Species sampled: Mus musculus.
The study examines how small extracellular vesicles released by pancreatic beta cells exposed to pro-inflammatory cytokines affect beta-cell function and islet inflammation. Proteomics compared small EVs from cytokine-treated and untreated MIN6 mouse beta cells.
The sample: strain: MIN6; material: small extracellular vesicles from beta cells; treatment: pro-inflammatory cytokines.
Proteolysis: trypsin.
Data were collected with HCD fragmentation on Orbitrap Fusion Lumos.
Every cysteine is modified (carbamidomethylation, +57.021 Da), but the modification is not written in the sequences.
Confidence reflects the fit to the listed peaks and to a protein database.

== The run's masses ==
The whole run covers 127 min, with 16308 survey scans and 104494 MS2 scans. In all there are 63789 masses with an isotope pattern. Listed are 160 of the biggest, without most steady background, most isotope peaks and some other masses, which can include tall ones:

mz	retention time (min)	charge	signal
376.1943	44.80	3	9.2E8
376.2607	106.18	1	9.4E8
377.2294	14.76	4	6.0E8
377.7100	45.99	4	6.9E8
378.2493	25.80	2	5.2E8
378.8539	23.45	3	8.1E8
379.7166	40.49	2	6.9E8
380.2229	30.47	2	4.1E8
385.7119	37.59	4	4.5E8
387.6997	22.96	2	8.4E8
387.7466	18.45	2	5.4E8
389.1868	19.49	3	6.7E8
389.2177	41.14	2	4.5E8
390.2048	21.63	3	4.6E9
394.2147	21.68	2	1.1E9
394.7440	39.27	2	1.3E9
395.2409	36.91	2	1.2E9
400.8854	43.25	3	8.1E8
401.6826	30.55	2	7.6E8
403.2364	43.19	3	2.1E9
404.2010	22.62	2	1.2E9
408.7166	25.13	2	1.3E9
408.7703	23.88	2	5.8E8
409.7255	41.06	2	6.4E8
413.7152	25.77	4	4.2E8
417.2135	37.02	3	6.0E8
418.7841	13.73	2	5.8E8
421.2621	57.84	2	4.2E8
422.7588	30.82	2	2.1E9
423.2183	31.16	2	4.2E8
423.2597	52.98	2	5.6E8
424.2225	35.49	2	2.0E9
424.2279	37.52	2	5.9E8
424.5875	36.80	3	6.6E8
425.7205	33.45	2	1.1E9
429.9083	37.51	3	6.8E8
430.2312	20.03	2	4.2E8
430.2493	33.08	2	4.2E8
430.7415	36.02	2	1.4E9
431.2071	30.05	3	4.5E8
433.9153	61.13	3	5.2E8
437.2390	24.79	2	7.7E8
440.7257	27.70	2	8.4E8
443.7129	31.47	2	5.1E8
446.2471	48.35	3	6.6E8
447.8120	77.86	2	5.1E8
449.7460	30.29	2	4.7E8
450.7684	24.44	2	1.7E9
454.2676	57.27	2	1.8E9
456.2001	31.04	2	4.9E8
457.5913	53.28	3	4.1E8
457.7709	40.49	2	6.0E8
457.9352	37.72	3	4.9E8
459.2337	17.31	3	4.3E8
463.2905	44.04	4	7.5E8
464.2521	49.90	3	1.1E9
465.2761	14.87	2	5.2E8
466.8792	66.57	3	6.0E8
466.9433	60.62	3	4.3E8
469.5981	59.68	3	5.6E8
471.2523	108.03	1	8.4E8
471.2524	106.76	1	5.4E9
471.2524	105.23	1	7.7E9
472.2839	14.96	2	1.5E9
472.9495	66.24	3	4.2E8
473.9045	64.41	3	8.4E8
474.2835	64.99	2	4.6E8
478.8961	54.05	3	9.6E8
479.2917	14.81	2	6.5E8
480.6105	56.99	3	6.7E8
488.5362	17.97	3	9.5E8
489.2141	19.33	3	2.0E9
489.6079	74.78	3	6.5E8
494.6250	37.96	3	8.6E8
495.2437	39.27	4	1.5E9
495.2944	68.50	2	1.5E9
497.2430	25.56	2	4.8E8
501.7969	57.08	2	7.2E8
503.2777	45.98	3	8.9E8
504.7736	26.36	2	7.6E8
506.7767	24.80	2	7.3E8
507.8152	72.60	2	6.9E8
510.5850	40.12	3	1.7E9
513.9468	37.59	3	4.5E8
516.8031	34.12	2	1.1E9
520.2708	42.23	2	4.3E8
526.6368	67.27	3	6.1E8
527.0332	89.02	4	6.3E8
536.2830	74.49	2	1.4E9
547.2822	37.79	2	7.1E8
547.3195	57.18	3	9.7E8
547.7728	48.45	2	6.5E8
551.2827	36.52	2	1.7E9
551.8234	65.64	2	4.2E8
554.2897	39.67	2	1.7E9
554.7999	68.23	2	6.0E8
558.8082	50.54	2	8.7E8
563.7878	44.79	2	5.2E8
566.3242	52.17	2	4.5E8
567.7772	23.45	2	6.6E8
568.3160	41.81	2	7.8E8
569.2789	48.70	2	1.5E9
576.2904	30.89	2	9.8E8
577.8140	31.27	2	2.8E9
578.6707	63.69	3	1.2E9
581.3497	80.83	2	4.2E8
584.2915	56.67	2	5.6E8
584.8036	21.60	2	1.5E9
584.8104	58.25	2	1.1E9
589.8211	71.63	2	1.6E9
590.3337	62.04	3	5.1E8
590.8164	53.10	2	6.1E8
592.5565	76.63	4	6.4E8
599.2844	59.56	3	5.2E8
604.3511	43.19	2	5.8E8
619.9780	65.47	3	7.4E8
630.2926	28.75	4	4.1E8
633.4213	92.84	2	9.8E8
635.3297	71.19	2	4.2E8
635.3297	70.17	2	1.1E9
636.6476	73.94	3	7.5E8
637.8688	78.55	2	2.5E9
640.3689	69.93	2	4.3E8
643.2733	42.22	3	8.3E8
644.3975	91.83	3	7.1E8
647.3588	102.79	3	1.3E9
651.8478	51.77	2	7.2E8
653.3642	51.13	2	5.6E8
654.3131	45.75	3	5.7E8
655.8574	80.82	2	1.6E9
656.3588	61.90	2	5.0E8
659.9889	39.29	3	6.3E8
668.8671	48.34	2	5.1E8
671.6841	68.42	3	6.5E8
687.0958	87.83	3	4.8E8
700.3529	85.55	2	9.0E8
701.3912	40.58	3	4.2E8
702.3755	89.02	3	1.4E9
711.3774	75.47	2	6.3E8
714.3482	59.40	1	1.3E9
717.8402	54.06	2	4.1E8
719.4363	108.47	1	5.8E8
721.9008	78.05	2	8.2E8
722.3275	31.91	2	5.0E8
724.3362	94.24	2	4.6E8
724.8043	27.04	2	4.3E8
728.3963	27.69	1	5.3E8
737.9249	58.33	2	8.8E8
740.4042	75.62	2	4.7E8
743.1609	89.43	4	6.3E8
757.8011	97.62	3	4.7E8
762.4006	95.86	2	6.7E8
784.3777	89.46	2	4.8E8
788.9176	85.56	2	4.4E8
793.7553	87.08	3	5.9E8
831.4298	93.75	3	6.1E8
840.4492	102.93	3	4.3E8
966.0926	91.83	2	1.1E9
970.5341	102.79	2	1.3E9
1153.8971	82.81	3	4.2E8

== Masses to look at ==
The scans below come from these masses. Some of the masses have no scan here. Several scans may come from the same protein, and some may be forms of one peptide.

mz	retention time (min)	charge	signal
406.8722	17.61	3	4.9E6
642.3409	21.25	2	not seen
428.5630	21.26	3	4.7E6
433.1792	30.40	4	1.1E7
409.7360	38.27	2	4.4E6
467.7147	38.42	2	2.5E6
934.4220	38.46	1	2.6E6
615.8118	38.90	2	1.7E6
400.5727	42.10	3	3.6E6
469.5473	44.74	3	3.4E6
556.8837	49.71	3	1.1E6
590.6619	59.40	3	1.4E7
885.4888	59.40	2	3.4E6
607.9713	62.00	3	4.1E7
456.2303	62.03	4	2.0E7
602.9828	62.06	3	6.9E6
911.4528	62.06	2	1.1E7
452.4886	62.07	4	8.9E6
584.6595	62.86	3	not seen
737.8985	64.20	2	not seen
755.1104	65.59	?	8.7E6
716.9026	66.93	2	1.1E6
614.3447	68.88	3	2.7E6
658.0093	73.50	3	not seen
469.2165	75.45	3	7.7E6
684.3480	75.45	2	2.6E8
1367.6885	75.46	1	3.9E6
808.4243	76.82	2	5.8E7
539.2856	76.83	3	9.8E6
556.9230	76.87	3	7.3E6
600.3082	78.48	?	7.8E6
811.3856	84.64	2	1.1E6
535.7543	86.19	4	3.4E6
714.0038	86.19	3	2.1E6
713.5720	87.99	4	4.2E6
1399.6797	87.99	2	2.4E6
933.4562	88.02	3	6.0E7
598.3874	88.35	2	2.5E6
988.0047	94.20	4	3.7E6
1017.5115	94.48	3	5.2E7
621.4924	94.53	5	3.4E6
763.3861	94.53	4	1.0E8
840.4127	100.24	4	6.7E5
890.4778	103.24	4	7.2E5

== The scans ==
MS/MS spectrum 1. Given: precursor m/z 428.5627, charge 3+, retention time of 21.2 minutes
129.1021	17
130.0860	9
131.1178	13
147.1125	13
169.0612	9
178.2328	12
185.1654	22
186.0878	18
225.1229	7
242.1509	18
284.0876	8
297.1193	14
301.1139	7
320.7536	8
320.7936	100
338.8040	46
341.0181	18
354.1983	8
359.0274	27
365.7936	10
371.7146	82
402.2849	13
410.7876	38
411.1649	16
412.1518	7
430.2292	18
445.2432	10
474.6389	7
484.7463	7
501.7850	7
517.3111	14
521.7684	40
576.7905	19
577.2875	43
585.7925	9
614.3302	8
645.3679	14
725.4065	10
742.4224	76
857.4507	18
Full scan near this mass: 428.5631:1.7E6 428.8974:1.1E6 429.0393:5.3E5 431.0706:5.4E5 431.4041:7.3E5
Interpretation: IQGQDPQDRVK, very high
Ion assignments: y1-H2O = 129.1021, y1-NH3 = 130.0860, y1 = 147.1125, QG internal = 186.0878, b2-NH3 = 225.1229, b2 = 242.1509, GQD internal = 301.1139, y6^2 = 371.7146, y3 = 402.2849, y8-NH3^2 = 484.7463, y4 = 517.3111, y9^2 = 521.7684, y10-H2O^2 = 576.7905, y10-NH3^2 = 577.2875, y10^2 = 585.7925, y5 = 645.3679, y6 = 742.4224, y7 = 857.4507

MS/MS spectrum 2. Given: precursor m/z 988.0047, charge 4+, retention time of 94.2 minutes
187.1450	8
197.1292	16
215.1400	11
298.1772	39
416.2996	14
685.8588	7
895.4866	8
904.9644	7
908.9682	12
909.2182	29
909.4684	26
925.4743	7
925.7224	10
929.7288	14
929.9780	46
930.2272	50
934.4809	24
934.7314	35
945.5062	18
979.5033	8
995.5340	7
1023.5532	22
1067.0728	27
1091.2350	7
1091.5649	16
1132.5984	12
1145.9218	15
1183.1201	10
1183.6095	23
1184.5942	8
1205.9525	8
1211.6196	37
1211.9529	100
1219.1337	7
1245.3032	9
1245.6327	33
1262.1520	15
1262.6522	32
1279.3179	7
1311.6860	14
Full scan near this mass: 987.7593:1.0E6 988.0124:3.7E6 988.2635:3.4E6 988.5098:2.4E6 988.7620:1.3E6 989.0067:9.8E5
Interpretation: LTTPTYGDLN(deam)HLVSATMSGVTTCLRFPGQLNADLRK, moderate; else LTTPTYGDLNHLVSATMSGVTTCLRFPGQLNADLRK as its M+1 isotope, very low
The extra dalton could be deamidation or an isotope peak.
Protein: Tubulin beta-5 chain (Tubb5, P99024) (or a close relative), if the peptide is right
Ion assignments (best match): a2 = 187.1450, b2-H2O = 197.1292, b2 = 215.1400, b3-H2O = 298.1772, y3 = 416.2996, y33^4 = 909.2182, y33^4 isotope = 909.4684, y34^4 = 934.4809, y34^4 isotope = 934.7314, y16^2 = 945.5062, y18^2 = 1023.5532, y19^2 = 1067.0728, y30^3 = 1091.5649, y20^2 = 1132.5984, y31^3 = 1145.9218, y21^2 = 1183.1201, y33^3 = 1211.9529, y34^3 = 1245.6327, y23^2 = 1262.1520, y23^2 isotope = 1262.6522, y35^3 = 1279.3179, y24^2 = 1311.6860

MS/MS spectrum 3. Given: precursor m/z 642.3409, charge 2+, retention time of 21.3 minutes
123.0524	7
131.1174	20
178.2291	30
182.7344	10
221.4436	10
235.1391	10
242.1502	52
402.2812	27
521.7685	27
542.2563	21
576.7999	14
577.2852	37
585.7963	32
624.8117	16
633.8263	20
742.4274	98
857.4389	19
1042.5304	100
The same neutral mass as scan 1, in a different charge state and at about the same time. Recurring here: scan 1's b2, y3, y6, y7, y9^2 and y10^2.
Interpretation: IQGQDPQDRVK, very high
Ion assignments: b2 = 242.1502, y3 = 402.2812, y9^2 = 521.7685, b5 = 542.2563, y10-H2O^2 = 576.7999, y10-NH3^2 = 577.2852, y10^2 = 585.7963, parent-NH3^2 = 633.8263, y6 = 742.4274, y7 = 857.4389, y9 = 1042.5304

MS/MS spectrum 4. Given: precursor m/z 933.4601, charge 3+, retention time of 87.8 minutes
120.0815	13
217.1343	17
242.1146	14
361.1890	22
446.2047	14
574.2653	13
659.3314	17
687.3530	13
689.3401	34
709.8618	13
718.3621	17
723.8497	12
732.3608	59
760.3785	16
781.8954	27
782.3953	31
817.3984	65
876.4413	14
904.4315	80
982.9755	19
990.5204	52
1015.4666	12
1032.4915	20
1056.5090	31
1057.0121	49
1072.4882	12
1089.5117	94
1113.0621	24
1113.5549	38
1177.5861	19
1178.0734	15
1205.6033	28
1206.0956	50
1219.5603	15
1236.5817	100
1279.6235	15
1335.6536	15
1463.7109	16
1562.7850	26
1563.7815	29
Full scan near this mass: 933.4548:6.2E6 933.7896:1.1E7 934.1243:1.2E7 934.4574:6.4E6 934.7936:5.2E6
Interpretation: SGPFGQIFRPDNFVFGQSGAGNNWAK, very high
Protein: Tubulin beta-5 chain (Tubb5, P99024) (or a close relative)
Ion assignments: immonium F = 120.0815, b3 = 242.1146, NFV internal = 361.1890, b5 = 446.2047, b6 = 574.2653, b7 = 687.3530, y6 = 689.3401, b13-NH3^2 = 723.8497, b13^2 = 732.3608, y7 = 760.3785, b14^2 = 781.8954, b14^2 isotope = 782.3953, y8 = 817.3984, y9 = 904.4315, y18^2 = 982.9755, b9 = 990.5204, y10-NH3 = 1015.4666, y10 = 1032.4915, y19^2 = 1056.5090, y19^2 isotope = 1057.0121, y11-NH3 = 1072.4882, y11 = 1089.5117, y20^2 = 1113.0621, y20^2 isotope = 1113.5549, y22^2 = 1205.6033, y22^2 isotope = 1206.0956, y12-NH3 = 1219.5603, y12 = 1236.5817, y13 = 1335.6536, b13 = 1463.7109, b14 = 1562.7850, b14 isotope = 1563.7815

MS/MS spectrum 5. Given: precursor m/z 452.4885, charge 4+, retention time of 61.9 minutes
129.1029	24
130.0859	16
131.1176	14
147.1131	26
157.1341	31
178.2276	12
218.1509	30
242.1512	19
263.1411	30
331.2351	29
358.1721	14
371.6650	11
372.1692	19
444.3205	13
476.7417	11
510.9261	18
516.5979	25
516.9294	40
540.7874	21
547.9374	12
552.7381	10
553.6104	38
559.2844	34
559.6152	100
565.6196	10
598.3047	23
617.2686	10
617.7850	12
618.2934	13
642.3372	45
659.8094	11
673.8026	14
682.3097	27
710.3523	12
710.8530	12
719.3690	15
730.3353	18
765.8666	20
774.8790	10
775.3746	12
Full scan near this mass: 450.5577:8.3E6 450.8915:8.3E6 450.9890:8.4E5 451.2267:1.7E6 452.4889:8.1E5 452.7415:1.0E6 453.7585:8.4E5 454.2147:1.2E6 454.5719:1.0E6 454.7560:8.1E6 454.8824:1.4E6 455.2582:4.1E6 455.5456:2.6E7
Interpretation: LQQLEDKLNNELLAK with a calcium ion in place of two protons (+37.947 Da) (unlocalised), high
Ion assignments: y1-H2O = 129.1029, y1-NH3 = 130.0859, y1 = 147.1131, y2 = 218.1509, b2 = 242.1512, y3 = 331.2351, y4 = 444.3205, y8^2 = 476.7417, y9^2 = 540.7874, y10^2 = 598.3047, b11-NH3^2 = 673.8026, b11^2 = 682.3097, y12-NH3^2 = 710.8530, y12^2 = 719.3690, b12-NH3^2 = 730.3353, y13-NH3^2 = 774.8790, y13-NH3^2 isotope = 775.3746

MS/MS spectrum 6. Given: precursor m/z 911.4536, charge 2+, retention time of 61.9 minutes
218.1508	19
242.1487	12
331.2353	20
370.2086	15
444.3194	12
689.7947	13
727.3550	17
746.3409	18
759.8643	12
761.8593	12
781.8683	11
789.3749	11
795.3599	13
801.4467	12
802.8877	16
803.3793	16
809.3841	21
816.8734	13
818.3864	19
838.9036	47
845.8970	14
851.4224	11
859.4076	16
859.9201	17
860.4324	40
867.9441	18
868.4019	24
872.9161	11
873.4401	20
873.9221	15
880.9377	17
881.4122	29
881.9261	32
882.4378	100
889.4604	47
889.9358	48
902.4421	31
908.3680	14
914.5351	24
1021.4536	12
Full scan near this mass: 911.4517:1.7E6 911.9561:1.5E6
Compared with scan 5, the neutral mass is about 14.97 Da heavier. The peaks in common include scan 5's b2, y2, y3 and y4. Shifted by that mass, divided by the ion's charge: that scan's b11^2 to 689.7947.
Interpretation: LQQLEDKLNNELLAK, carrying an iron(III) ion in place of three protons (+52.911 Da) at an undetermined site, high
Ion assignments: y2 = 218.1508, b2 = 242.1487, y3 = 331.2353, b3 = 370.2086, y4 = 444.3194, b11^2 = 689.7947, b12^2 = 746.3409, y13-H2O^2 = 781.8683, y7 = 801.4467, b13^2 = 802.8877, y14-H2O^2 = 845.8970, parent-H2O^2 = 902.4421, b7 = 908.3680, y8 = 914.5351, b8 = 1021.4536

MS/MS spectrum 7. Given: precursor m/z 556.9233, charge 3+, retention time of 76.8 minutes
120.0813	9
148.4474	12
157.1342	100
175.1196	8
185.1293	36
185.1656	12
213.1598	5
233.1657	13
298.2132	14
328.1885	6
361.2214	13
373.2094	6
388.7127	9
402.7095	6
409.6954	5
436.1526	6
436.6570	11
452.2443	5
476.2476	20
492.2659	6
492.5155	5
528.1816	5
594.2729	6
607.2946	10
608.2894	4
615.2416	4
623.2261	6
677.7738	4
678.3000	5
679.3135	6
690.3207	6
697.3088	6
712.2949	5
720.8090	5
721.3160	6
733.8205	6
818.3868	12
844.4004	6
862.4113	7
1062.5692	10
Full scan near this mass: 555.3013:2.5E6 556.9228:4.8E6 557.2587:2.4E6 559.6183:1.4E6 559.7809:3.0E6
Interpretation: AILVDLEPGTMDSVR with an iron(III) ion in place of three protons (+52.911 Da) (unlocalised), high
Protein: Tubulin beta-5 chain (Tubb5, P99024) (or a close relative)
Ion assignments: a2 = 157.1342, y1 = 175.1196, b2 = 185.1293, LV-CO internal = 185.1656, LV internal = 213.1598, b3 = 298.2132, y3 = 361.2214, y4 = 476.2476, y5 = 607.2946, b6 = 678.3000, y6-H2O = 690.3207, y13-H2O^2 = 733.8205, y8-H2O = 844.4004, y8 = 862.4113

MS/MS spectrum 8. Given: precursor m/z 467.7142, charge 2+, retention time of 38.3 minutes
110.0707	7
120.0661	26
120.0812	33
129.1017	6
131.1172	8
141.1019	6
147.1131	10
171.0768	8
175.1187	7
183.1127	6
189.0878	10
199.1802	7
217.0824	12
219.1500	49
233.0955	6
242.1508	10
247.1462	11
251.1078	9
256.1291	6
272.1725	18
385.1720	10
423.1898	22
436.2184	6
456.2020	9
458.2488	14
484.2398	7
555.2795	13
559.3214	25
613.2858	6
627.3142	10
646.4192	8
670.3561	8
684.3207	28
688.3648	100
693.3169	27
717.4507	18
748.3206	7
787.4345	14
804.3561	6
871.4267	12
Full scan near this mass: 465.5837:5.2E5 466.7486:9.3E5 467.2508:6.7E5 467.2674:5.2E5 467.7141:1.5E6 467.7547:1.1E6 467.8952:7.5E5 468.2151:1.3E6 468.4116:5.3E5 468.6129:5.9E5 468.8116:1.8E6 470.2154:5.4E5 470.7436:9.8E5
Interpretation: APSAEVEMT, very high
Ion assignments: y1 = 120.0661, a2 = 141.1019, y2-H2O = 233.0955, y2 = 251.1078, b3 = 256.1291, b5 = 456.2020, b6 = 555.2795, b7 = 684.3207, y7-H2O = 748.3206

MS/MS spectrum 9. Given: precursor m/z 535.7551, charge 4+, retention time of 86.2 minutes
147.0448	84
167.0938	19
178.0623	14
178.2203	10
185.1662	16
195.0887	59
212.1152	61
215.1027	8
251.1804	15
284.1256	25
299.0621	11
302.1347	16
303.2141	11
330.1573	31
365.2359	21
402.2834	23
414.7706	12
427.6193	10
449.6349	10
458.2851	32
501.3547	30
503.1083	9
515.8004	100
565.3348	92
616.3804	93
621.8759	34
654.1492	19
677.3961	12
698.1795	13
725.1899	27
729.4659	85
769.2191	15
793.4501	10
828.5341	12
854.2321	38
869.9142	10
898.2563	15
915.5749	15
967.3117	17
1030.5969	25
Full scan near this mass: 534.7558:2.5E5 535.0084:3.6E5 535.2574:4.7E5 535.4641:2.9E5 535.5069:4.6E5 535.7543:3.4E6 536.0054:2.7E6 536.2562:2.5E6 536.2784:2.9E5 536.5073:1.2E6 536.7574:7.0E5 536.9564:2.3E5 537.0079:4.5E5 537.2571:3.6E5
Interpretation: GHYTEGAELVDSVLDVVRK + an iron(III) ion in place of three protons (+52.911 Da) (site open), high
Protein: Tubulin beta-5 chain (Tubb5, P99024) (or a close relative)
Ion assignments: a2 = 167.0938, b2 = 195.0887, VD internal = 215.1027, y4^2 = 251.1804, VDS-H2O internal = 284.1256, VDS internal = 302.1347, y2 = 303.2141, a3 = 330.1573, y6^2 = 365.2359, y3 = 402.2834, y7^2 = 414.7706, b8^2 = 449.6349, y8^2 = 458.2851, y4 = 501.3547, y9^2 = 515.8004, y10^2 = 565.3348, y5 = 616.3804, y11^2 = 621.8759, y12-H2O^2 = 677.3961, b6 = 698.1795, y6 = 729.4659, b7 = 769.2191, y7 = 828.5341, b8 = 898.2563, y8 = 915.5749, y9 = 1030.5969

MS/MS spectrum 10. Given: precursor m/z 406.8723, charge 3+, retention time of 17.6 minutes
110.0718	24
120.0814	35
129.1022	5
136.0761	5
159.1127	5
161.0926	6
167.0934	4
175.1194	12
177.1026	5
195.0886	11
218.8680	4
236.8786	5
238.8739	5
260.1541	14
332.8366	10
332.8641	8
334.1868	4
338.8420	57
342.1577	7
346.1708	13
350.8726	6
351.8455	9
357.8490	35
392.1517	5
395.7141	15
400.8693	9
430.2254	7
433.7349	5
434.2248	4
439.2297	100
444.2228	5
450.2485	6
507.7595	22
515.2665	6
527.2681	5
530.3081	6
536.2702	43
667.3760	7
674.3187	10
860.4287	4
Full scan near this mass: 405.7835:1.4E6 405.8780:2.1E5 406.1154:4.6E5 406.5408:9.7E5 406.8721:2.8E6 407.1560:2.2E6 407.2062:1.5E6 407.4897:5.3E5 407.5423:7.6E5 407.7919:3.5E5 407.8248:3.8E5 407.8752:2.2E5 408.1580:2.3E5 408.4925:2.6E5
Interpretation: FGHSVGDRTSR, very high
Ion assignments: immonium H = 110.0718, immonium F = 120.0814, GH-CO internal = 167.0934, y1 = 175.1194, a2 = 177.1026, GH internal = 195.0886, y4^2 = 260.1541, y9^3 = 338.8420, b3 = 342.1577, y10^3 = 357.8490, y7^2 = 395.7141, parent-H2O^3 = 400.8693, y8-H2O^2 = 430.2254, y8^2 = 439.2297, y9^2 = 507.7595, y10-H2O^2 = 527.2681, y10^2 = 536.2702, y6-NH3 = 674.3187, y8-NH3 = 860.4287

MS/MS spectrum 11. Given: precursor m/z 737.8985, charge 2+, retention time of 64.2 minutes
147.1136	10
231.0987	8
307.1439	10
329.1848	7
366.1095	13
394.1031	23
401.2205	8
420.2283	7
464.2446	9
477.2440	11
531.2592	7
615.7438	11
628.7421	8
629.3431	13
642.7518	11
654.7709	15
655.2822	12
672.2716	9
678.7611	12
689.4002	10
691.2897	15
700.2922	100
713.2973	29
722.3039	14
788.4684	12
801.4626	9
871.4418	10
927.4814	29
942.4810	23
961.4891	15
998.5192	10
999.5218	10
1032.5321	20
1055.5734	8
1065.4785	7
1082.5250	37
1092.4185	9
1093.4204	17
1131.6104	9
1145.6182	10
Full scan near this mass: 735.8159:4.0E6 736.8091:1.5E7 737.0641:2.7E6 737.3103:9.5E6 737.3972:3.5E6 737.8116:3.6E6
Interpretation: TEIDEVVLVGGSTR, high
Protein: Heat shock 70 kDa protein 13 (Hspa13, Q8BM72)
Ion assignments: b2 = 231.0987, y4 = 420.2283, y5 = 477.2440, y7 = 689.4002, y8 = 788.4684, b10 = 1055.5734, y11 = 1131.6104

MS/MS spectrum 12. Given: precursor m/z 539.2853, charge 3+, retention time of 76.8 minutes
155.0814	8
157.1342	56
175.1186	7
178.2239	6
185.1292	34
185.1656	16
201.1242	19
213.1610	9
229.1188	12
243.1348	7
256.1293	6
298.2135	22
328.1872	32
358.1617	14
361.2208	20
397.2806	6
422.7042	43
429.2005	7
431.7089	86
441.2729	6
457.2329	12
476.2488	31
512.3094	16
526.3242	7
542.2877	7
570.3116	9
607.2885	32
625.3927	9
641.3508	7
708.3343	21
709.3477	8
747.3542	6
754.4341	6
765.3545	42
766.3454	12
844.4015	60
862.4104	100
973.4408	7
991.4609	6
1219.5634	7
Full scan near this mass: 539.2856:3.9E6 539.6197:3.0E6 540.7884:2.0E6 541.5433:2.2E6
Against scan 7, the neutral mass is about 52.91 Da lighter. The peaks in common include that scan's b2, b3, y1, y3, y4, y5 and y8. Moved by the same mass: scan 7's b6 to 625.3927.
Interpretation: AILVDLEPGTMDSVR, very high
Protein: Tubulin beta-5 chain (Tubb5, P99024) (or a close relative)
Ion assignments: PG internal = 155.0814, a2 = 157.1342, y1 = 175.1186, b2 = 185.1292, LV-CO internal = 185.1656, DL-CO internal = 201.1242, LV internal = 213.1610, DL internal = 229.1188, LE internal = 243.1348, PGT internal = 256.1293, b3 = 298.2135, LVD internal = 328.1872, DLE internal = 358.1617, y3 = 361.2208, b4 = 397.2806, y8-H2O^2 = 422.7042, y8^2 = 431.7089, ILVD internal = 441.2729, VDLE internal = 457.2329, y4 = 476.2488, b5 = 512.3094, y5 = 607.2885, b6 = 625.3927, y6 = 708.3343, y7-H2O = 747.3542, b7 = 754.4341, y7 = 765.3545, y8-H2O = 844.4015, y8 = 862.4104, y9-H2O = 973.4408, y9 = 991.4609, y11 = 1219.5634

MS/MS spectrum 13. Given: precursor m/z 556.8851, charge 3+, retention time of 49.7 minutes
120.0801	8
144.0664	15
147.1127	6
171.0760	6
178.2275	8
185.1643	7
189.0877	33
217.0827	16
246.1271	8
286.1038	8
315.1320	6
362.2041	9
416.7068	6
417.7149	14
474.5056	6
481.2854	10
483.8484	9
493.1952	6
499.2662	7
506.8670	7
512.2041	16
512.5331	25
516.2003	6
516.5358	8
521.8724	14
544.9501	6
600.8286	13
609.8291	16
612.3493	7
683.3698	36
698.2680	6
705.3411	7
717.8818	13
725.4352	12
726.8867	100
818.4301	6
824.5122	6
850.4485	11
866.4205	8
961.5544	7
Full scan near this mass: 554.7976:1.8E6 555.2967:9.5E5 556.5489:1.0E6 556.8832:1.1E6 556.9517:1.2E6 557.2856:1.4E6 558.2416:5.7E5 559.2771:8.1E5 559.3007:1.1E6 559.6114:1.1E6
Interpretation: none found

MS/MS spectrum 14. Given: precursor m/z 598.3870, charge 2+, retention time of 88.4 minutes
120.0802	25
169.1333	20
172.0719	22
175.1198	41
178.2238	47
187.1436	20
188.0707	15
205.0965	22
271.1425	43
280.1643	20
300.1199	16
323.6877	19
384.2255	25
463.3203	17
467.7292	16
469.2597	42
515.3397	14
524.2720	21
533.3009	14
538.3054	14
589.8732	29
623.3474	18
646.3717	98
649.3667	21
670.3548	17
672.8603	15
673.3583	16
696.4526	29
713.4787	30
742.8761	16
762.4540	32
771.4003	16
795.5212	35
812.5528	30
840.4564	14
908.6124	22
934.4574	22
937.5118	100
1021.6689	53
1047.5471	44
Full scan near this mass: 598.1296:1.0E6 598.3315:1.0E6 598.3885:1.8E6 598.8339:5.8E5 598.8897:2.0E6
Interpretation: GNVLVVVLARR, very high
Ion assignments: b2 = 172.0719, y1 = 175.1198, b3 = 271.1425, b4 = 384.2255, y8^2 = 463.3203, y4 = 515.3397, parent-NH3^2 = 589.8732, y6-NH3 = 696.4526, y6 = 713.4787, y7-NH3 = 795.5212, y7 = 812.5528, y8-NH3 = 908.6124, b10 = 1021.6689

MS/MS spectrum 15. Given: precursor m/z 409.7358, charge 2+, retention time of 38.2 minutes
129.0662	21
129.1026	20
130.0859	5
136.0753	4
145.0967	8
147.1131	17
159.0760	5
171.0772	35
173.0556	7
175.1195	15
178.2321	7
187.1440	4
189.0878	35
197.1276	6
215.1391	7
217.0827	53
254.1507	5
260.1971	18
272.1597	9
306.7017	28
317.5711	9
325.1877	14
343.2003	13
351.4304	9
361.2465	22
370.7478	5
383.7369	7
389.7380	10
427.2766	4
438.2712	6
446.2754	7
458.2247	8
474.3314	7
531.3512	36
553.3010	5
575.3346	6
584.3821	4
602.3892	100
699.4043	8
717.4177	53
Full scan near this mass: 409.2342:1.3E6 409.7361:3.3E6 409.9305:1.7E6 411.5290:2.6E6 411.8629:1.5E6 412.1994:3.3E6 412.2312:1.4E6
Interpretation: TDAGLTLK, very high
Ion assignments: AG internal = 129.0662, y1-H2O = 129.1026, y1-NH3 = 130.0859, y1 = 147.1131, LT-CO internal = 187.1440, a2 = 189.0878, LT-H2O internal = 197.1276, LT internal = 215.1391, b2 = 217.0827, GLT-H2O internal = 254.1507, y2 = 260.1971, GLT internal = 272.1597, AGLT internal = 343.2003, y3 = 361.2465, b5 = 458.2247, y4 = 474.3314, y5 = 531.3512, y6-H2O = 584.3821, y6 = 602.3892, y7-H2O = 699.4043, y7 = 717.4177

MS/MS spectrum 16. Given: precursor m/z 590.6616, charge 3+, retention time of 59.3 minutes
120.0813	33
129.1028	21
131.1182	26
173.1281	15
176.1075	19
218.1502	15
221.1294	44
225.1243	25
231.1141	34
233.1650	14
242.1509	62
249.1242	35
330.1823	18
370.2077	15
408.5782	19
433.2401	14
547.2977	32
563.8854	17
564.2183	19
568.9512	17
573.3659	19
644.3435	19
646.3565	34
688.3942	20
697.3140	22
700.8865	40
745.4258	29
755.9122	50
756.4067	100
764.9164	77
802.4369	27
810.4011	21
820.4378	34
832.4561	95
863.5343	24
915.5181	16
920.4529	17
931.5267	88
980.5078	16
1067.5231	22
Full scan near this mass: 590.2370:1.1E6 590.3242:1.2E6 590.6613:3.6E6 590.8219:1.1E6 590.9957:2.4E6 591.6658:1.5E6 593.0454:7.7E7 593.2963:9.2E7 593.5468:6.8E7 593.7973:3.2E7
Relative to scan 5, the neutral mass is about 36.96 Da lighter. Shared peaks include scan 5's b2 and y2. Shifted by that mass, divided by the ion's charge: scan 5's y12^2 to 700.8865.
Interpretation: LQQLEDKLNN(deam)ELLAK, high
Ion assignments: y1-H2O = 129.1028, y2 = 218.1502, b2-NH3 = 225.1243, b2 = 242.1509, b3 = 370.2077, y5 = 573.3659, y11^2 = 644.3435, y6 = 688.3942, y12^2 = 700.8865, y13-H2O^2 = 755.9122, y13-NH3^2 = 756.4067, y13^2 = 764.9164, y7 = 802.4369, y14-NH3^2 = 820.4378, y8 = 915.5181

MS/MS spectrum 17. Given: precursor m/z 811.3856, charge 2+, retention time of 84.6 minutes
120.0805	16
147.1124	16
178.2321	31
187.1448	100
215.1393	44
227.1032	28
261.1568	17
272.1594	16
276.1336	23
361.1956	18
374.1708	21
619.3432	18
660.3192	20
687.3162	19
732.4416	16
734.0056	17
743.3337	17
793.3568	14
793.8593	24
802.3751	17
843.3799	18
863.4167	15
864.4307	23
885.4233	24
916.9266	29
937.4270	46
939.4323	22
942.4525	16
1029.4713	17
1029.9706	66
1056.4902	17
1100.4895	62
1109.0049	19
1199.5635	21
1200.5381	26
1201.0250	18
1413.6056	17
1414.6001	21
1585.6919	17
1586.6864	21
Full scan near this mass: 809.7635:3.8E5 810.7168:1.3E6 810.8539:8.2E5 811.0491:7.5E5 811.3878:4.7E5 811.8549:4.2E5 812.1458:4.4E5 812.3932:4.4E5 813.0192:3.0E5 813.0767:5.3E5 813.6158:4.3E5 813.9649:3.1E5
Interpretation: GFAFVYFENVDDAK, moderate
Protein: Transformer-2 protein homolog beta (Tra2b, P62996), if the peptide is right
Ion assignments: immonium F = 120.0805, y1 = 147.1124, b3 = 276.1336, parent-H2O^2 = 802.3751, y8 = 937.4270, y9 = 1100.4895, y10 = 1199.5635

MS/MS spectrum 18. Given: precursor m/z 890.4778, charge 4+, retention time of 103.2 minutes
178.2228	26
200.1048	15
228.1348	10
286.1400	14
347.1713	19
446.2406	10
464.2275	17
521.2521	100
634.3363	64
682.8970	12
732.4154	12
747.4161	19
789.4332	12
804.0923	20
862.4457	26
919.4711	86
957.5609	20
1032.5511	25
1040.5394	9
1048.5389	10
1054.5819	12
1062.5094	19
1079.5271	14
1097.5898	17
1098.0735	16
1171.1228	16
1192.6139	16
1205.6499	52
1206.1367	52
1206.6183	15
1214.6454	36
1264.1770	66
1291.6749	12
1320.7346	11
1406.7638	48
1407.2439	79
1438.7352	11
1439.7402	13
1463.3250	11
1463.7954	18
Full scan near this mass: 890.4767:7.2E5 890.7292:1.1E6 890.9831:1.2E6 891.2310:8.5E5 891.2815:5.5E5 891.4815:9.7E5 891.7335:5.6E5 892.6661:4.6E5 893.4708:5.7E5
Interpretation: VSESLSLKLPPNVVEESARASFSVLGDILGSAMR, high
Ion assignments: LGD internal = 286.1400, y4 = 464.2275, y5 = 521.2521, y6 = 634.3363, b13^2 = 682.8970, b14^2 = 732.4154, y7 = 747.4161, y8 = 862.4457, y9 = 919.4711, b9 = 957.5609, y10 = 1032.5511, y20^2 = 1048.5389, b21^2 = 1097.5898, y21^2 = 1098.0735, b22^2 = 1171.1228, b23-H2O^2 = 1205.6499, b23-NH3^2 = 1206.1367, b23^2 = 1214.6454, b24^2 = 1264.1770, b25^2 = 1320.7346, b27^2 = 1406.7638

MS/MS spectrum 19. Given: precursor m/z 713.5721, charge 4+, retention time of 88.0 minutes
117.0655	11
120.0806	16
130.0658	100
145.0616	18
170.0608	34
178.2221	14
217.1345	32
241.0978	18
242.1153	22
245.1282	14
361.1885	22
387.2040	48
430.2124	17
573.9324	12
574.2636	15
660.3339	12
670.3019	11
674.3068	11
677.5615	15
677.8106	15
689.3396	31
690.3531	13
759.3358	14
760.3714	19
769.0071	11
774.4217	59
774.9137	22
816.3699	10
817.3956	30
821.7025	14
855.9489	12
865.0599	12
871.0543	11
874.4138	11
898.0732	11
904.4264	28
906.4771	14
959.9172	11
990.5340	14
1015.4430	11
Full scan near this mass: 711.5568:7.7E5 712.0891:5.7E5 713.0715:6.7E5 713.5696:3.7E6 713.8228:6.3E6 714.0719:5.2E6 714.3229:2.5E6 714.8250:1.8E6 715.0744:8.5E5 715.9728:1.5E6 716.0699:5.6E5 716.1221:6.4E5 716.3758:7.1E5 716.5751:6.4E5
Interpretation: SGPFGQIFRPDNFVFGQSGAGNNWAK, carrying an iron(III) ion in place of three protons (+52.911 Da) at an undetermined site, low
Protein: Tubulin beta-5 chain (Tubb5, P99024) (or a close relative), if the peptide is right
Ion assignments: a2 = 117.0655, immonium F = 120.0806, b2 = 145.0616, b3 = 242.1153, NFV internal = 361.1885, y3-NH3 = 387.2040, PFGQ internal = 430.2124, b6 = 574.2636, y24^4 = 677.5615, y24^4 isotope = 677.8106, y6 = 689.3396, y7 = 760.3714, y8 = 817.3956, y22^3 = 821.7025, y9 = 904.4264, b9 = 990.5340

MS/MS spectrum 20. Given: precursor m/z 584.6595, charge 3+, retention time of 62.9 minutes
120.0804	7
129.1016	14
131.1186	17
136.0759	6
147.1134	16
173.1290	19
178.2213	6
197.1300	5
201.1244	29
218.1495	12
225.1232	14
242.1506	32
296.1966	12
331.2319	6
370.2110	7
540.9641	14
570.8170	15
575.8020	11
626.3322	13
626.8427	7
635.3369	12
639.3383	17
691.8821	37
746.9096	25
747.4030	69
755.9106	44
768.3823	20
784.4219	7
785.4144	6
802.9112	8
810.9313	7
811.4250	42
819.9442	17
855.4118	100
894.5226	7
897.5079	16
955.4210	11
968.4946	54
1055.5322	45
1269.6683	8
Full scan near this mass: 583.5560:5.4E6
Interpretation: LQQLEDKLN(-nh3)NELLAK, very low; else LQQLEDKLNN(-nh3)ELLAK, very low
Positional isomers that this scan does not fully resolve.
Ion assignments (best match): y1-H2O = 129.1016, y1 = 147.1134, y2-NH3 = 201.1244, y2 = 218.1495, b2-NH3 = 225.1232, b2 = 242.1506, y3 = 331.2319, b3 = 370.2110, y10^2 = 570.8170, y11-H2O^2 = 626.3322, y11^2 = 635.3369, y12^2 = 691.8821, y13-H2O^2 = 746.9096, y13-NH3^2 = 747.4030, y13^2 = 755.9106, y7 = 784.4219, y14-H2O^2 = 810.9313, y14-NH3^2 = 811.4250, y14^2 = 819.9442, y8 = 897.5079, y11 = 1269.6683

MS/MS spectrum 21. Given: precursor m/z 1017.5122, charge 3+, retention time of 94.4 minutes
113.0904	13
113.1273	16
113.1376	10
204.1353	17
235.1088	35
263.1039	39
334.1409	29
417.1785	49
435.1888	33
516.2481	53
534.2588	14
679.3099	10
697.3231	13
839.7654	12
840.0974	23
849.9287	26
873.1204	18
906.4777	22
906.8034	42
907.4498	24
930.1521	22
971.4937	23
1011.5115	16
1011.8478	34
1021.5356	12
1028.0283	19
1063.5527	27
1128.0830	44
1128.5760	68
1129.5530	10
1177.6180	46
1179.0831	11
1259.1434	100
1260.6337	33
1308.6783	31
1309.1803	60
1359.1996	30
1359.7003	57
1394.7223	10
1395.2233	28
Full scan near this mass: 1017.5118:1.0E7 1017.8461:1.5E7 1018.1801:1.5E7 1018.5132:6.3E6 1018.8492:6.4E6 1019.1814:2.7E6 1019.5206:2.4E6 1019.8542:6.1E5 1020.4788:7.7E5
Interpretation: DFATVYVEAIKDSGRDYVAQFEASALGK, high
Ion assignments: y2 = 204.1353, a2 = 235.1088, b2 = 263.1039, b3 = 334.1409, b4-H2O = 417.1785, b4 = 435.1888, b5-H2O = 516.2481, b5 = 534.2588, b6-H2O = 679.3099, b6 = 697.3231, y16^2 = 849.9287, y17^2 = 907.4498, y26^3 = 930.1521, y18^2 = 971.4937, parent-H2O^3 = 1011.5115, parent-NH3^3 = 1011.8478, y10 = 1021.5356, y19^2 = 1028.0283, y20^2 = 1063.5527, y21^2 = 1128.0830, y21^2 isotope = 1128.5760, y22^2 = 1177.6180, y23^2 = 1259.1434, y24^2 = 1308.6783, y24^2 isotope = 1309.1803, y25^2 = 1359.1996, y25^2 isotope = 1359.7003, y26^2 = 1394.7223, y26^2 isotope = 1395.2233

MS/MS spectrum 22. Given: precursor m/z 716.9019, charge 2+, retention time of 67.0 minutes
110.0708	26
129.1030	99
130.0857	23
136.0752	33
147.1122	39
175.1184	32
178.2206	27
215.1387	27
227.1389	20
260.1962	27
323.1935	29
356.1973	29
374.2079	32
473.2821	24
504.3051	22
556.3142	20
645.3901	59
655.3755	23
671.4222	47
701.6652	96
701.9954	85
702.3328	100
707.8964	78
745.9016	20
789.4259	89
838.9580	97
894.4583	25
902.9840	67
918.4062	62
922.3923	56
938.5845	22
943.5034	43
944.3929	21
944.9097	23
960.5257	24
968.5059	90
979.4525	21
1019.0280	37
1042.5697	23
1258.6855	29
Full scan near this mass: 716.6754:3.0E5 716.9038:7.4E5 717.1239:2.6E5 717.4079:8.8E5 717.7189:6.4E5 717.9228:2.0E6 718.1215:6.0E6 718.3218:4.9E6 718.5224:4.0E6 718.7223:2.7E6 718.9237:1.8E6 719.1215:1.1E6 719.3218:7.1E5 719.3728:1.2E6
Interpretation: (+26)-LSFVTVDSNLRR, very low
Ion assignments: y1 = 175.1184, b2 = 227.1389, b3-H2O = 356.1973, b3 = 374.2079, b4 = 473.2821, b5-H2O = 556.3142, y5 = 645.3901, b6-H2O = 655.3755, parent-H2O^2 = 707.8964, y8-NH3 = 943.5034, y8 = 960.5257, y9-NH3 = 1042.5697, b11 = 1258.6855

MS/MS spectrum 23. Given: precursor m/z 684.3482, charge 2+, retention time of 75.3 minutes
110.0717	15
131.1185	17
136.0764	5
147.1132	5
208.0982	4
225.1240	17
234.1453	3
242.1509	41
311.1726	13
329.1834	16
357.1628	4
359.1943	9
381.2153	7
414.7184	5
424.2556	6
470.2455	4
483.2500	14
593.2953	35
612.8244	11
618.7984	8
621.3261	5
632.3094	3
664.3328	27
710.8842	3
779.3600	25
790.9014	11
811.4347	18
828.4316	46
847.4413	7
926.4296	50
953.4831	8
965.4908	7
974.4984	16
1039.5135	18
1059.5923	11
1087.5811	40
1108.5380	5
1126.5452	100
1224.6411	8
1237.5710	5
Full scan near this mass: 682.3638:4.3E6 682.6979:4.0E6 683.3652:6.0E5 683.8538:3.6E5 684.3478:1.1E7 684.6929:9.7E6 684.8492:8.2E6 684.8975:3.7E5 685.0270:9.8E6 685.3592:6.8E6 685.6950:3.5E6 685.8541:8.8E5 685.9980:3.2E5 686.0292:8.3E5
Interpretation: LQSLFDAPDFSK, very high
Ion assignments: y1 = 147.1132, b2-NH3 = 225.1240, y2 = 234.1453, b2 = 242.1509, b3-H2O = 311.1726, b3 = 329.1834, y3 = 381.2153, b4-H2O = 424.2556, y5 = 593.2953, y11-H2O^2 = 618.7984, y6 = 664.3328, y7 = 779.3600, y8 = 926.4296, y9 = 1039.5135, y10-H2O = 1108.5380, y10 = 1126.5452, y11-NH3 = 1237.5710
Looks chimeric with: RPIELSDYIHPVCLPDK [z=3] - y3 = 359.1943, y5 = 632.3094, b7 = 811.4347, y7 = 828.4316, y8 = 965.4908, b8 = 974.4984, b9 = 1087.5811, b10 = 1224.6411

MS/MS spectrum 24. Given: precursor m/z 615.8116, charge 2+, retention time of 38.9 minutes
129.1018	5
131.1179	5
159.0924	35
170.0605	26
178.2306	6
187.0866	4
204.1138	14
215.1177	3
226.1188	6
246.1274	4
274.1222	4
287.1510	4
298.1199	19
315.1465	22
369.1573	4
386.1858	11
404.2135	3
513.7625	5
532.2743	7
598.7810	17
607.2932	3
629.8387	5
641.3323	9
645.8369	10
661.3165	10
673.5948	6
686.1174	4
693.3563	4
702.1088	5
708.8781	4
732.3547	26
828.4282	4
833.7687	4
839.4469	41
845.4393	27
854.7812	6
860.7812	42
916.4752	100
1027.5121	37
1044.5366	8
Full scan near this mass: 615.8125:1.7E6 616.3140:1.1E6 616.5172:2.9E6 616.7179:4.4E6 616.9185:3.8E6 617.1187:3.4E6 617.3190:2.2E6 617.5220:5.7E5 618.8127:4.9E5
Interpretation: WQALAEQQEK, very high
Ion assignments: y1-H2O = 129.1018, immonium W = 159.0924, a2 = 287.1510, b2-NH3 = 298.1199, b2 = 315.1465, b3-NH3 = 369.1573, b3 = 386.1858, y3 = 404.2135, y9-H2O^2 = 513.7625, y4 = 532.2743, parent-NH3^2 = 607.2932, y5 = 661.3165, y6 = 732.3547, y7 = 845.4393, y8 = 916.4752, y9-NH3 = 1027.5121, y9 = 1044.5366

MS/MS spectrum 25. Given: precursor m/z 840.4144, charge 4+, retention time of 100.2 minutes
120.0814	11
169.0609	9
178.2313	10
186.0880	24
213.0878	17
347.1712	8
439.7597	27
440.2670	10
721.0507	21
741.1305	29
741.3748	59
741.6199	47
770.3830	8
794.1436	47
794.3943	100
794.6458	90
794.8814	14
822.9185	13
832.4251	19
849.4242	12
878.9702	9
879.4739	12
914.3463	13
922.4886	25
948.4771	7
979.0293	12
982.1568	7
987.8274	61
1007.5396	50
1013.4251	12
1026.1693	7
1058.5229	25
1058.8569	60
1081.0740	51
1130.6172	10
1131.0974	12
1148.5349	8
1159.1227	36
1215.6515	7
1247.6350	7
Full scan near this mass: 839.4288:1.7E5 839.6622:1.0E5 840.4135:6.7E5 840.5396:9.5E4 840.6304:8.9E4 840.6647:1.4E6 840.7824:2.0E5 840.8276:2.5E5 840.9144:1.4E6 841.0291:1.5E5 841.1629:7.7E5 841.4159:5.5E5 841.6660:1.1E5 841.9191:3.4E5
Interpretation: ANPDPNCCLGVFGLSLYTTERDLREVFSK, high
Protein: Transformer-2 protein homolog beta (Tra2b, P62996)
Ion assignments: immonium F = 120.0814, b2-NH3 = 169.0609, b2 = 186.0880, y7^2 = 439.7597, y18^3 = 721.0507, y27^4 = 794.1436, y27^4 isotope = 794.3943, y27^4 2nd isotope = 794.6458, y14^2 = 878.9702, y14^2 isotope = 879.4739, y15^2 = 922.4886, y16^2 = 979.0293, y25^3 = 987.8274, y17^2 = 1007.5396, y26^3 = 1026.1693, y27^3 = 1058.5229, y27^3 isotope = 1058.8569, y18^2 = 1081.0740, y19^2 = 1130.6172, y20^2 = 1159.1227, y21^2 = 1215.6515

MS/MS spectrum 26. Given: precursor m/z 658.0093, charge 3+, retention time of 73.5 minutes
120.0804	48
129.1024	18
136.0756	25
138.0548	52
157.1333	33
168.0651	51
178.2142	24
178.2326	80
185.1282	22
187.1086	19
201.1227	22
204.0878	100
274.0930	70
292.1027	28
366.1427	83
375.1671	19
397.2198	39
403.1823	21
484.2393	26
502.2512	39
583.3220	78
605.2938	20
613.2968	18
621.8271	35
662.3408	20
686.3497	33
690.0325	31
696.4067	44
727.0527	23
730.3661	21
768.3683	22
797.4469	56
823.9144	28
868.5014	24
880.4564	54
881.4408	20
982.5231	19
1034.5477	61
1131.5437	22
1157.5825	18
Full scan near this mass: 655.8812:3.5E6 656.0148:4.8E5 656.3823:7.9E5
Interpretation: VSDTVVEPYNATLSVHQL, very high
Protein: Tubulin beta-5 chain (Tubb5, P99024) (or a close relative)
Ion assignments: immonium Y = 136.0756, b2 = 187.1086, PYN internal = 375.1671, y3 = 397.2198, b4 = 403.1823, b5-H2O = 484.2393, b5 = 502.2512, y5 = 583.3220, y11^2 = 621.8271, y12^2 = 686.3497, y6 = 696.4067, b7 = 730.3661, y7 = 797.4469, y8 = 868.5014, y9 = 982.5231

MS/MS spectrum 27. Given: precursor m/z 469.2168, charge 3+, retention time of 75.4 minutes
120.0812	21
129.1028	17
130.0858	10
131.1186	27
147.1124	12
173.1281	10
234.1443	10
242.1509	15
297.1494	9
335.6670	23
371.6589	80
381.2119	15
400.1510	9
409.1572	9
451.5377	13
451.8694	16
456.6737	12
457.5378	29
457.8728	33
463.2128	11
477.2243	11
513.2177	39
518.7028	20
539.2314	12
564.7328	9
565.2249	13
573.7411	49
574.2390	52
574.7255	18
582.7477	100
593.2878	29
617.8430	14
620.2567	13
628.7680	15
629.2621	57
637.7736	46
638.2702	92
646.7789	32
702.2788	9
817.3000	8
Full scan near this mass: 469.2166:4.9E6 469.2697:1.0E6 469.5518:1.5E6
Relative to scan 23, the neutral mass is about 37.95 Da heavier. Shared peaks include scan 23's b2, y1, y2, y3 and y5. Moved by the same mass: scan 23's y7 to 817.3000.
Interpretation: LQSLFDAPDFSK with a calcium ion in place of two protons (+37.947 Da); the site is not settled, high
Ion assignments: immonium F = 120.0812, y1-H2O = 129.1028, y1-NH3 = 130.0858, y1 = 147.1124, y2 = 234.1443, b2 = 242.1509, y5^2 = 297.1494, y3 = 381.2119, y7-H2O^2 = 400.1510, y7^2 = 409.1572, parent-H2O^3 = 463.2128, y9^2 = 539.2314, y10-H2O^2 = 573.7411, y10-NH3^2 = 574.2390, y10^2 = 582.7477, y5 = 593.2878, y11-H2O^2 = 637.7736, y11-NH3^2 = 638.2702, y11^2 = 646.7789, y7 = 817.3000

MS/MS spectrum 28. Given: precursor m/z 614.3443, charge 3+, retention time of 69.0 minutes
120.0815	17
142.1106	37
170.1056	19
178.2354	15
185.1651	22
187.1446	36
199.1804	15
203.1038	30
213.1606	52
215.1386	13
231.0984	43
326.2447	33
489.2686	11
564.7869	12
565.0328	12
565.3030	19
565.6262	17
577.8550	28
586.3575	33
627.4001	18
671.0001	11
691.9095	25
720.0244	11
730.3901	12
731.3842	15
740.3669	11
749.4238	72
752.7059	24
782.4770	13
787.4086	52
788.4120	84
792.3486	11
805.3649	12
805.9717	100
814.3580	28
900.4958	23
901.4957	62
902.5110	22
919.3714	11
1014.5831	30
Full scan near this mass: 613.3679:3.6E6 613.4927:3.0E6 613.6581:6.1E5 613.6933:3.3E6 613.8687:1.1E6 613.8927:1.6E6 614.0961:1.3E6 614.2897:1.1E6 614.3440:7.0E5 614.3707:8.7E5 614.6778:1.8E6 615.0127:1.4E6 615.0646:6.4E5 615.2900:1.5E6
Interpretation: TEIDEVVLVGGSTRIPR, high
Protein: Heat shock 70 kDa protein 13 (Hspa13, Q8BM72)
Ion assignments: a2 = 203.1038, b2 = 231.0984, y11^2 = 577.8550, y13^2 = 691.9095, y14^2 = 749.4238, y15^2 = 805.9717

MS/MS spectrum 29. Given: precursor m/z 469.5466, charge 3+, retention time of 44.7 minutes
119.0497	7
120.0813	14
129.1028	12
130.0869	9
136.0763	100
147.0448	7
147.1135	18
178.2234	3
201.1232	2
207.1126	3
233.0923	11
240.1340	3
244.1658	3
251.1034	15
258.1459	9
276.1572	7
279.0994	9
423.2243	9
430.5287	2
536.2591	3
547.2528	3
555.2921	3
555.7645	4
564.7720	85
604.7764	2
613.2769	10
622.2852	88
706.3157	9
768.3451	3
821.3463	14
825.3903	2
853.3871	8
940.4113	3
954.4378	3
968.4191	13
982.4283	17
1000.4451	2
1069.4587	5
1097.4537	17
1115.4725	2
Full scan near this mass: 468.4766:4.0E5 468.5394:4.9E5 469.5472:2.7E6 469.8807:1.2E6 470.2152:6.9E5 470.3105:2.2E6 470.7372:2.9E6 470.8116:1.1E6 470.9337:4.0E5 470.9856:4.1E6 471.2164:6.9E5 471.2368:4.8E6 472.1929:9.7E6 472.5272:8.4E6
Interpretation: YDGFRESEFEK, very high
Protein: FACT complex subunit SSRP1 (Ssrp1, Q08943)
Ion assignments: immonium F = 120.0813, y1-H2O = 129.1028, y1-NH3 = 130.0869, immonium Y = 136.0763, y1 = 147.1135, a2 = 251.1034, y2-H2O = 258.1459, y2 = 276.1572, b2 = 279.0994, y3 = 423.2243, y8^2 = 536.2591, y9-H2O^2 = 555.7645, y9^2 = 564.7720, y10-H2O^2 = 613.2769, y10^2 = 622.2852, b6 = 768.3451

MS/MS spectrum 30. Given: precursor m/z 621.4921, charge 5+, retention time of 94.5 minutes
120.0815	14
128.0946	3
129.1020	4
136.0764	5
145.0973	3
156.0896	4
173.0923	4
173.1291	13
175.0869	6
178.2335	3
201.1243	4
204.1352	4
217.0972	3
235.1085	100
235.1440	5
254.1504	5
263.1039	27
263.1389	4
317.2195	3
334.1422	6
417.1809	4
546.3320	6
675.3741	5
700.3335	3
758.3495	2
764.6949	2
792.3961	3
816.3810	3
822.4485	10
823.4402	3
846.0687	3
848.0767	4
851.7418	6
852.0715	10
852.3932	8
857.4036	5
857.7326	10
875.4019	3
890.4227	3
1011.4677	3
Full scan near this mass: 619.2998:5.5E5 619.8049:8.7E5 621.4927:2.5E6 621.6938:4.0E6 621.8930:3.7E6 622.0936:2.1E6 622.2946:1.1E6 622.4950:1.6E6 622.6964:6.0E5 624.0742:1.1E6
Interpretation: DFATVYVEAIKDSGRDYVAQFEASALGK and an iron(III) ion in place of three protons (+52.911 Da), position not fixed by the fragments, low
Ion assignments: immonium F = 120.0815, y1-H2O = 129.1020, immonium Y = 136.0764, AT-CO internal = 145.0973, AT internal = 173.0923, TV-CO internal = 173.1291, TV internal = 201.1243, y2 = 204.1352, a2 = 235.1085, VY-CO internal = 235.1440, b2 = 263.1039, VY internal = 263.1389, y3 = 317.2195, b3 = 334.1422, b4-H2O = 417.1809, y6 = 546.3320, y7 = 675.3741, y8 = 822.4485, y23^3 = 857.4036, y23^3 isotope = 857.7326, y24^3 = 890.4227

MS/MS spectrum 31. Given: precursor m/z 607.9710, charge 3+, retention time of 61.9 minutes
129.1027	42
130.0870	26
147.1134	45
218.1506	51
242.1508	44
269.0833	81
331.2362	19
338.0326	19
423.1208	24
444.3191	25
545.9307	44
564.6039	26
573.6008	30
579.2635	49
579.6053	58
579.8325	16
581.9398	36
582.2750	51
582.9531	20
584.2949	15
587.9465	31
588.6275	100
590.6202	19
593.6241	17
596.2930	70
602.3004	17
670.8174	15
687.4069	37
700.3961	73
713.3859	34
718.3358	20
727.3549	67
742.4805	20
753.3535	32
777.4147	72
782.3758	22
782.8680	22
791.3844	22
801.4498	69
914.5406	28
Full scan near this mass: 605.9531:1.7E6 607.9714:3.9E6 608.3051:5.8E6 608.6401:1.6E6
The same neutral mass and time as scan 6, whose b2, y2, y3, y4, y7 and y8 are here too. So it is probably the same peptide, though this scan can't settle it alone.
Interpretation: unassigned

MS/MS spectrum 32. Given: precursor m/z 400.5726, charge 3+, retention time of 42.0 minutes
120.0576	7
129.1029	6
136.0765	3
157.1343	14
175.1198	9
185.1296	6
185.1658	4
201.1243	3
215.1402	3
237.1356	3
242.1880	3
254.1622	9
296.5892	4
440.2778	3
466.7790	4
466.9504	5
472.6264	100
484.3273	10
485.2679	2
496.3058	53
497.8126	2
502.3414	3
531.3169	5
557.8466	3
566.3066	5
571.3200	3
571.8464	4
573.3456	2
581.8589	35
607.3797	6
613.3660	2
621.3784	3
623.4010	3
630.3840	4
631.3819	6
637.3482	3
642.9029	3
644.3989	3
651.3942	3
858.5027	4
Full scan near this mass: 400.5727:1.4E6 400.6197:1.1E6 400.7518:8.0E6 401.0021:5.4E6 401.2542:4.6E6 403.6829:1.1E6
Interpretation: VLENIELNKK, high
Protein: Eukaryotic translation initiation factor 3 subunit L (Eif3l, Q8QZY1)
Ion assignments: y1-H2O = 129.1029, a2 = 185.1658, y4-H2O = 484.3273, y8-H2O^2 = 485.2679, y4 = 502.3414, y5-H2O = 613.3660, y5 = 631.3819, y7 = 858.5027

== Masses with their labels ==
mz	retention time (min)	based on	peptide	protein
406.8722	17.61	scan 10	FGHSVGDRTSR	-
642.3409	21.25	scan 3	IQGQDPQDRVK	-
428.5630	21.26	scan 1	IQGQDPQDRVK	-
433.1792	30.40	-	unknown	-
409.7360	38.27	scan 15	TDAGLTLK	-
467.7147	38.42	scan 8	APSAEVEMT	-
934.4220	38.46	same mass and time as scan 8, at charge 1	APSAEVEMT	-
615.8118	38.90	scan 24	WQALAEQQEK	-
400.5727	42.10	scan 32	VLENIELNKK	Eif3l
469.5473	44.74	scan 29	YDGFRESEFEK	Ssrp1
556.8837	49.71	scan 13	unknown	-
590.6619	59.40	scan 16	LQQLEDKLNN(deam)ELLAK	-
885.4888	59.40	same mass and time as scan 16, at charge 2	LQQLEDKLNN(deam)ELLAK	-
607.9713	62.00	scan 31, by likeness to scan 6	LQQLEDKLNNELLAK plus an iron(III) ion in place of three protons (+52.911 Da), site not determined	-
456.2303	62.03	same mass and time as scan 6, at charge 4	LQQLEDKLNNELLAK plus an iron(III) ion in place of three protons (+52.911 Da), site not determined	-
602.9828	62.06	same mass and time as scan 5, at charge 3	LQQLEDKLNNELLAK plus a calcium ion in place of two protons (+37.947 Da), site not determined	-
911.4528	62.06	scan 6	LQQLEDKLNNELLAK with an iron(III) ion in place of three protons (+52.911 Da); the site is not settled	-
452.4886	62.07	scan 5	LQQLEDKLNNELLAK with a calcium ion in place of two protons (+37.947 Da) (unlocalised)	-
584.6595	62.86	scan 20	LQQLEDKLN(-nh3)NELLAK (only a guess)	-
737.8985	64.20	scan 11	TEIDEVVLVGGSTR	Hspa13
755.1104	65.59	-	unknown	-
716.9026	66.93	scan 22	(+26)-LSFVTVDSNLRR (only a guess)	-
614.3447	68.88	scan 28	TEIDEVVLVGGSTRIPR	Hspa13
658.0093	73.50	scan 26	VSDTVVEPYNATLSVHQL	Tubb5 (or a close relative)
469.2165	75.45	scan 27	LQSLFDAPDFSK, carrying a calcium ion in place of two protons (+37.947 Da) at an undetermined site	-
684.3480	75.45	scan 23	LQSLFDAPDFSK	-
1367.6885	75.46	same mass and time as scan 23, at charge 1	LQSLFDAPDFSK	-
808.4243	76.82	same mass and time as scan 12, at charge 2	AILVDLEPGTMDSVR	Tubb5 (or a close relative)
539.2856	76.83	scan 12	AILVDLEPGTMDSVR	Tubb5 (or a close relative)
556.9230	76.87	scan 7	AILVDLEPGTMDSVR plus an iron(III) ion in place of three protons (+52.911 Da), site not determined	Tubb5 (or a close relative)
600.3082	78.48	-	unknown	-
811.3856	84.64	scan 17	GFAFVYFENVDDAK (uncertain)	Tra2b, if the peptide is right
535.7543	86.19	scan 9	GHYTEGAELVDSVLDVVRK with an iron(III) ion in place of three protons (+52.911 Da) (unlocalised)	Tubb5 (or a close relative)
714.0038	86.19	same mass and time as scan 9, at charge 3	GHYTEGAELVDSVLDVVRK, carrying an iron(III) ion in place of three protons (+52.911 Da) at an undetermined site	Tubb5 (or a close relative)
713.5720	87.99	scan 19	SGPFGQIFRPDNFVFGQSGAGNNWAK with an iron(III) ion in place of three protons (+52.911 Da); the site is not settled (only a guess)	Tubb5 (or a close relative), if the peptide is right
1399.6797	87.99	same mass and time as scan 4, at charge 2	SGPFGQIFRPDNFVFGQSGAGNNWAK	Tubb5 (or a close relative)
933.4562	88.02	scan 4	SGPFGQIFRPDNFVFGQSGAGNNWAK	Tubb5 (or a close relative)
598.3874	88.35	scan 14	GNVLVVVLARR	-
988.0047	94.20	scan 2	LTTPTYGDLN(deam)HLVSATMSGVTTCLRFPGQLNADLRK (uncertain)	Tubb5 (or a close relative), if the peptide is right
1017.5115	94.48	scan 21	DFATVYVEAIKDSGRDYVAQFEASALGK	-
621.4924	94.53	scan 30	DFATVYVEAIKDSGRDYVAQFEASALGK, carrying an iron(III) ion in place of three protons (+52.911 Da) at an undetermined site (only a guess)	-
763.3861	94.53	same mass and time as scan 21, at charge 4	DFATVYVEAIKDSGRDYVAQFEASALGK	-
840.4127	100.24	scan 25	ANPDPNCCLGVFGLSLYTTERDLREVFSK	Tra2b
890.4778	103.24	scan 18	VSESLSLKLPPNVVEESARASFSVLGDILGSAMR	-

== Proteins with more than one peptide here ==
- Scans 4, 7, 9, 12 and 26: 4 peptides of Tubulin beta-5 chain (Tubb5, P99024). These scans cover residues 63-122 and 175-192 of its 444 residues. Each could also come from a close relative. Scans 2 and 19 may belong here too.
- Scans 11 and 28: 2 peptides of Heat shock 70 kDa protein 13 (Hspa13, Q8BM72). These scans cover residues 397-413 of its 471 residues.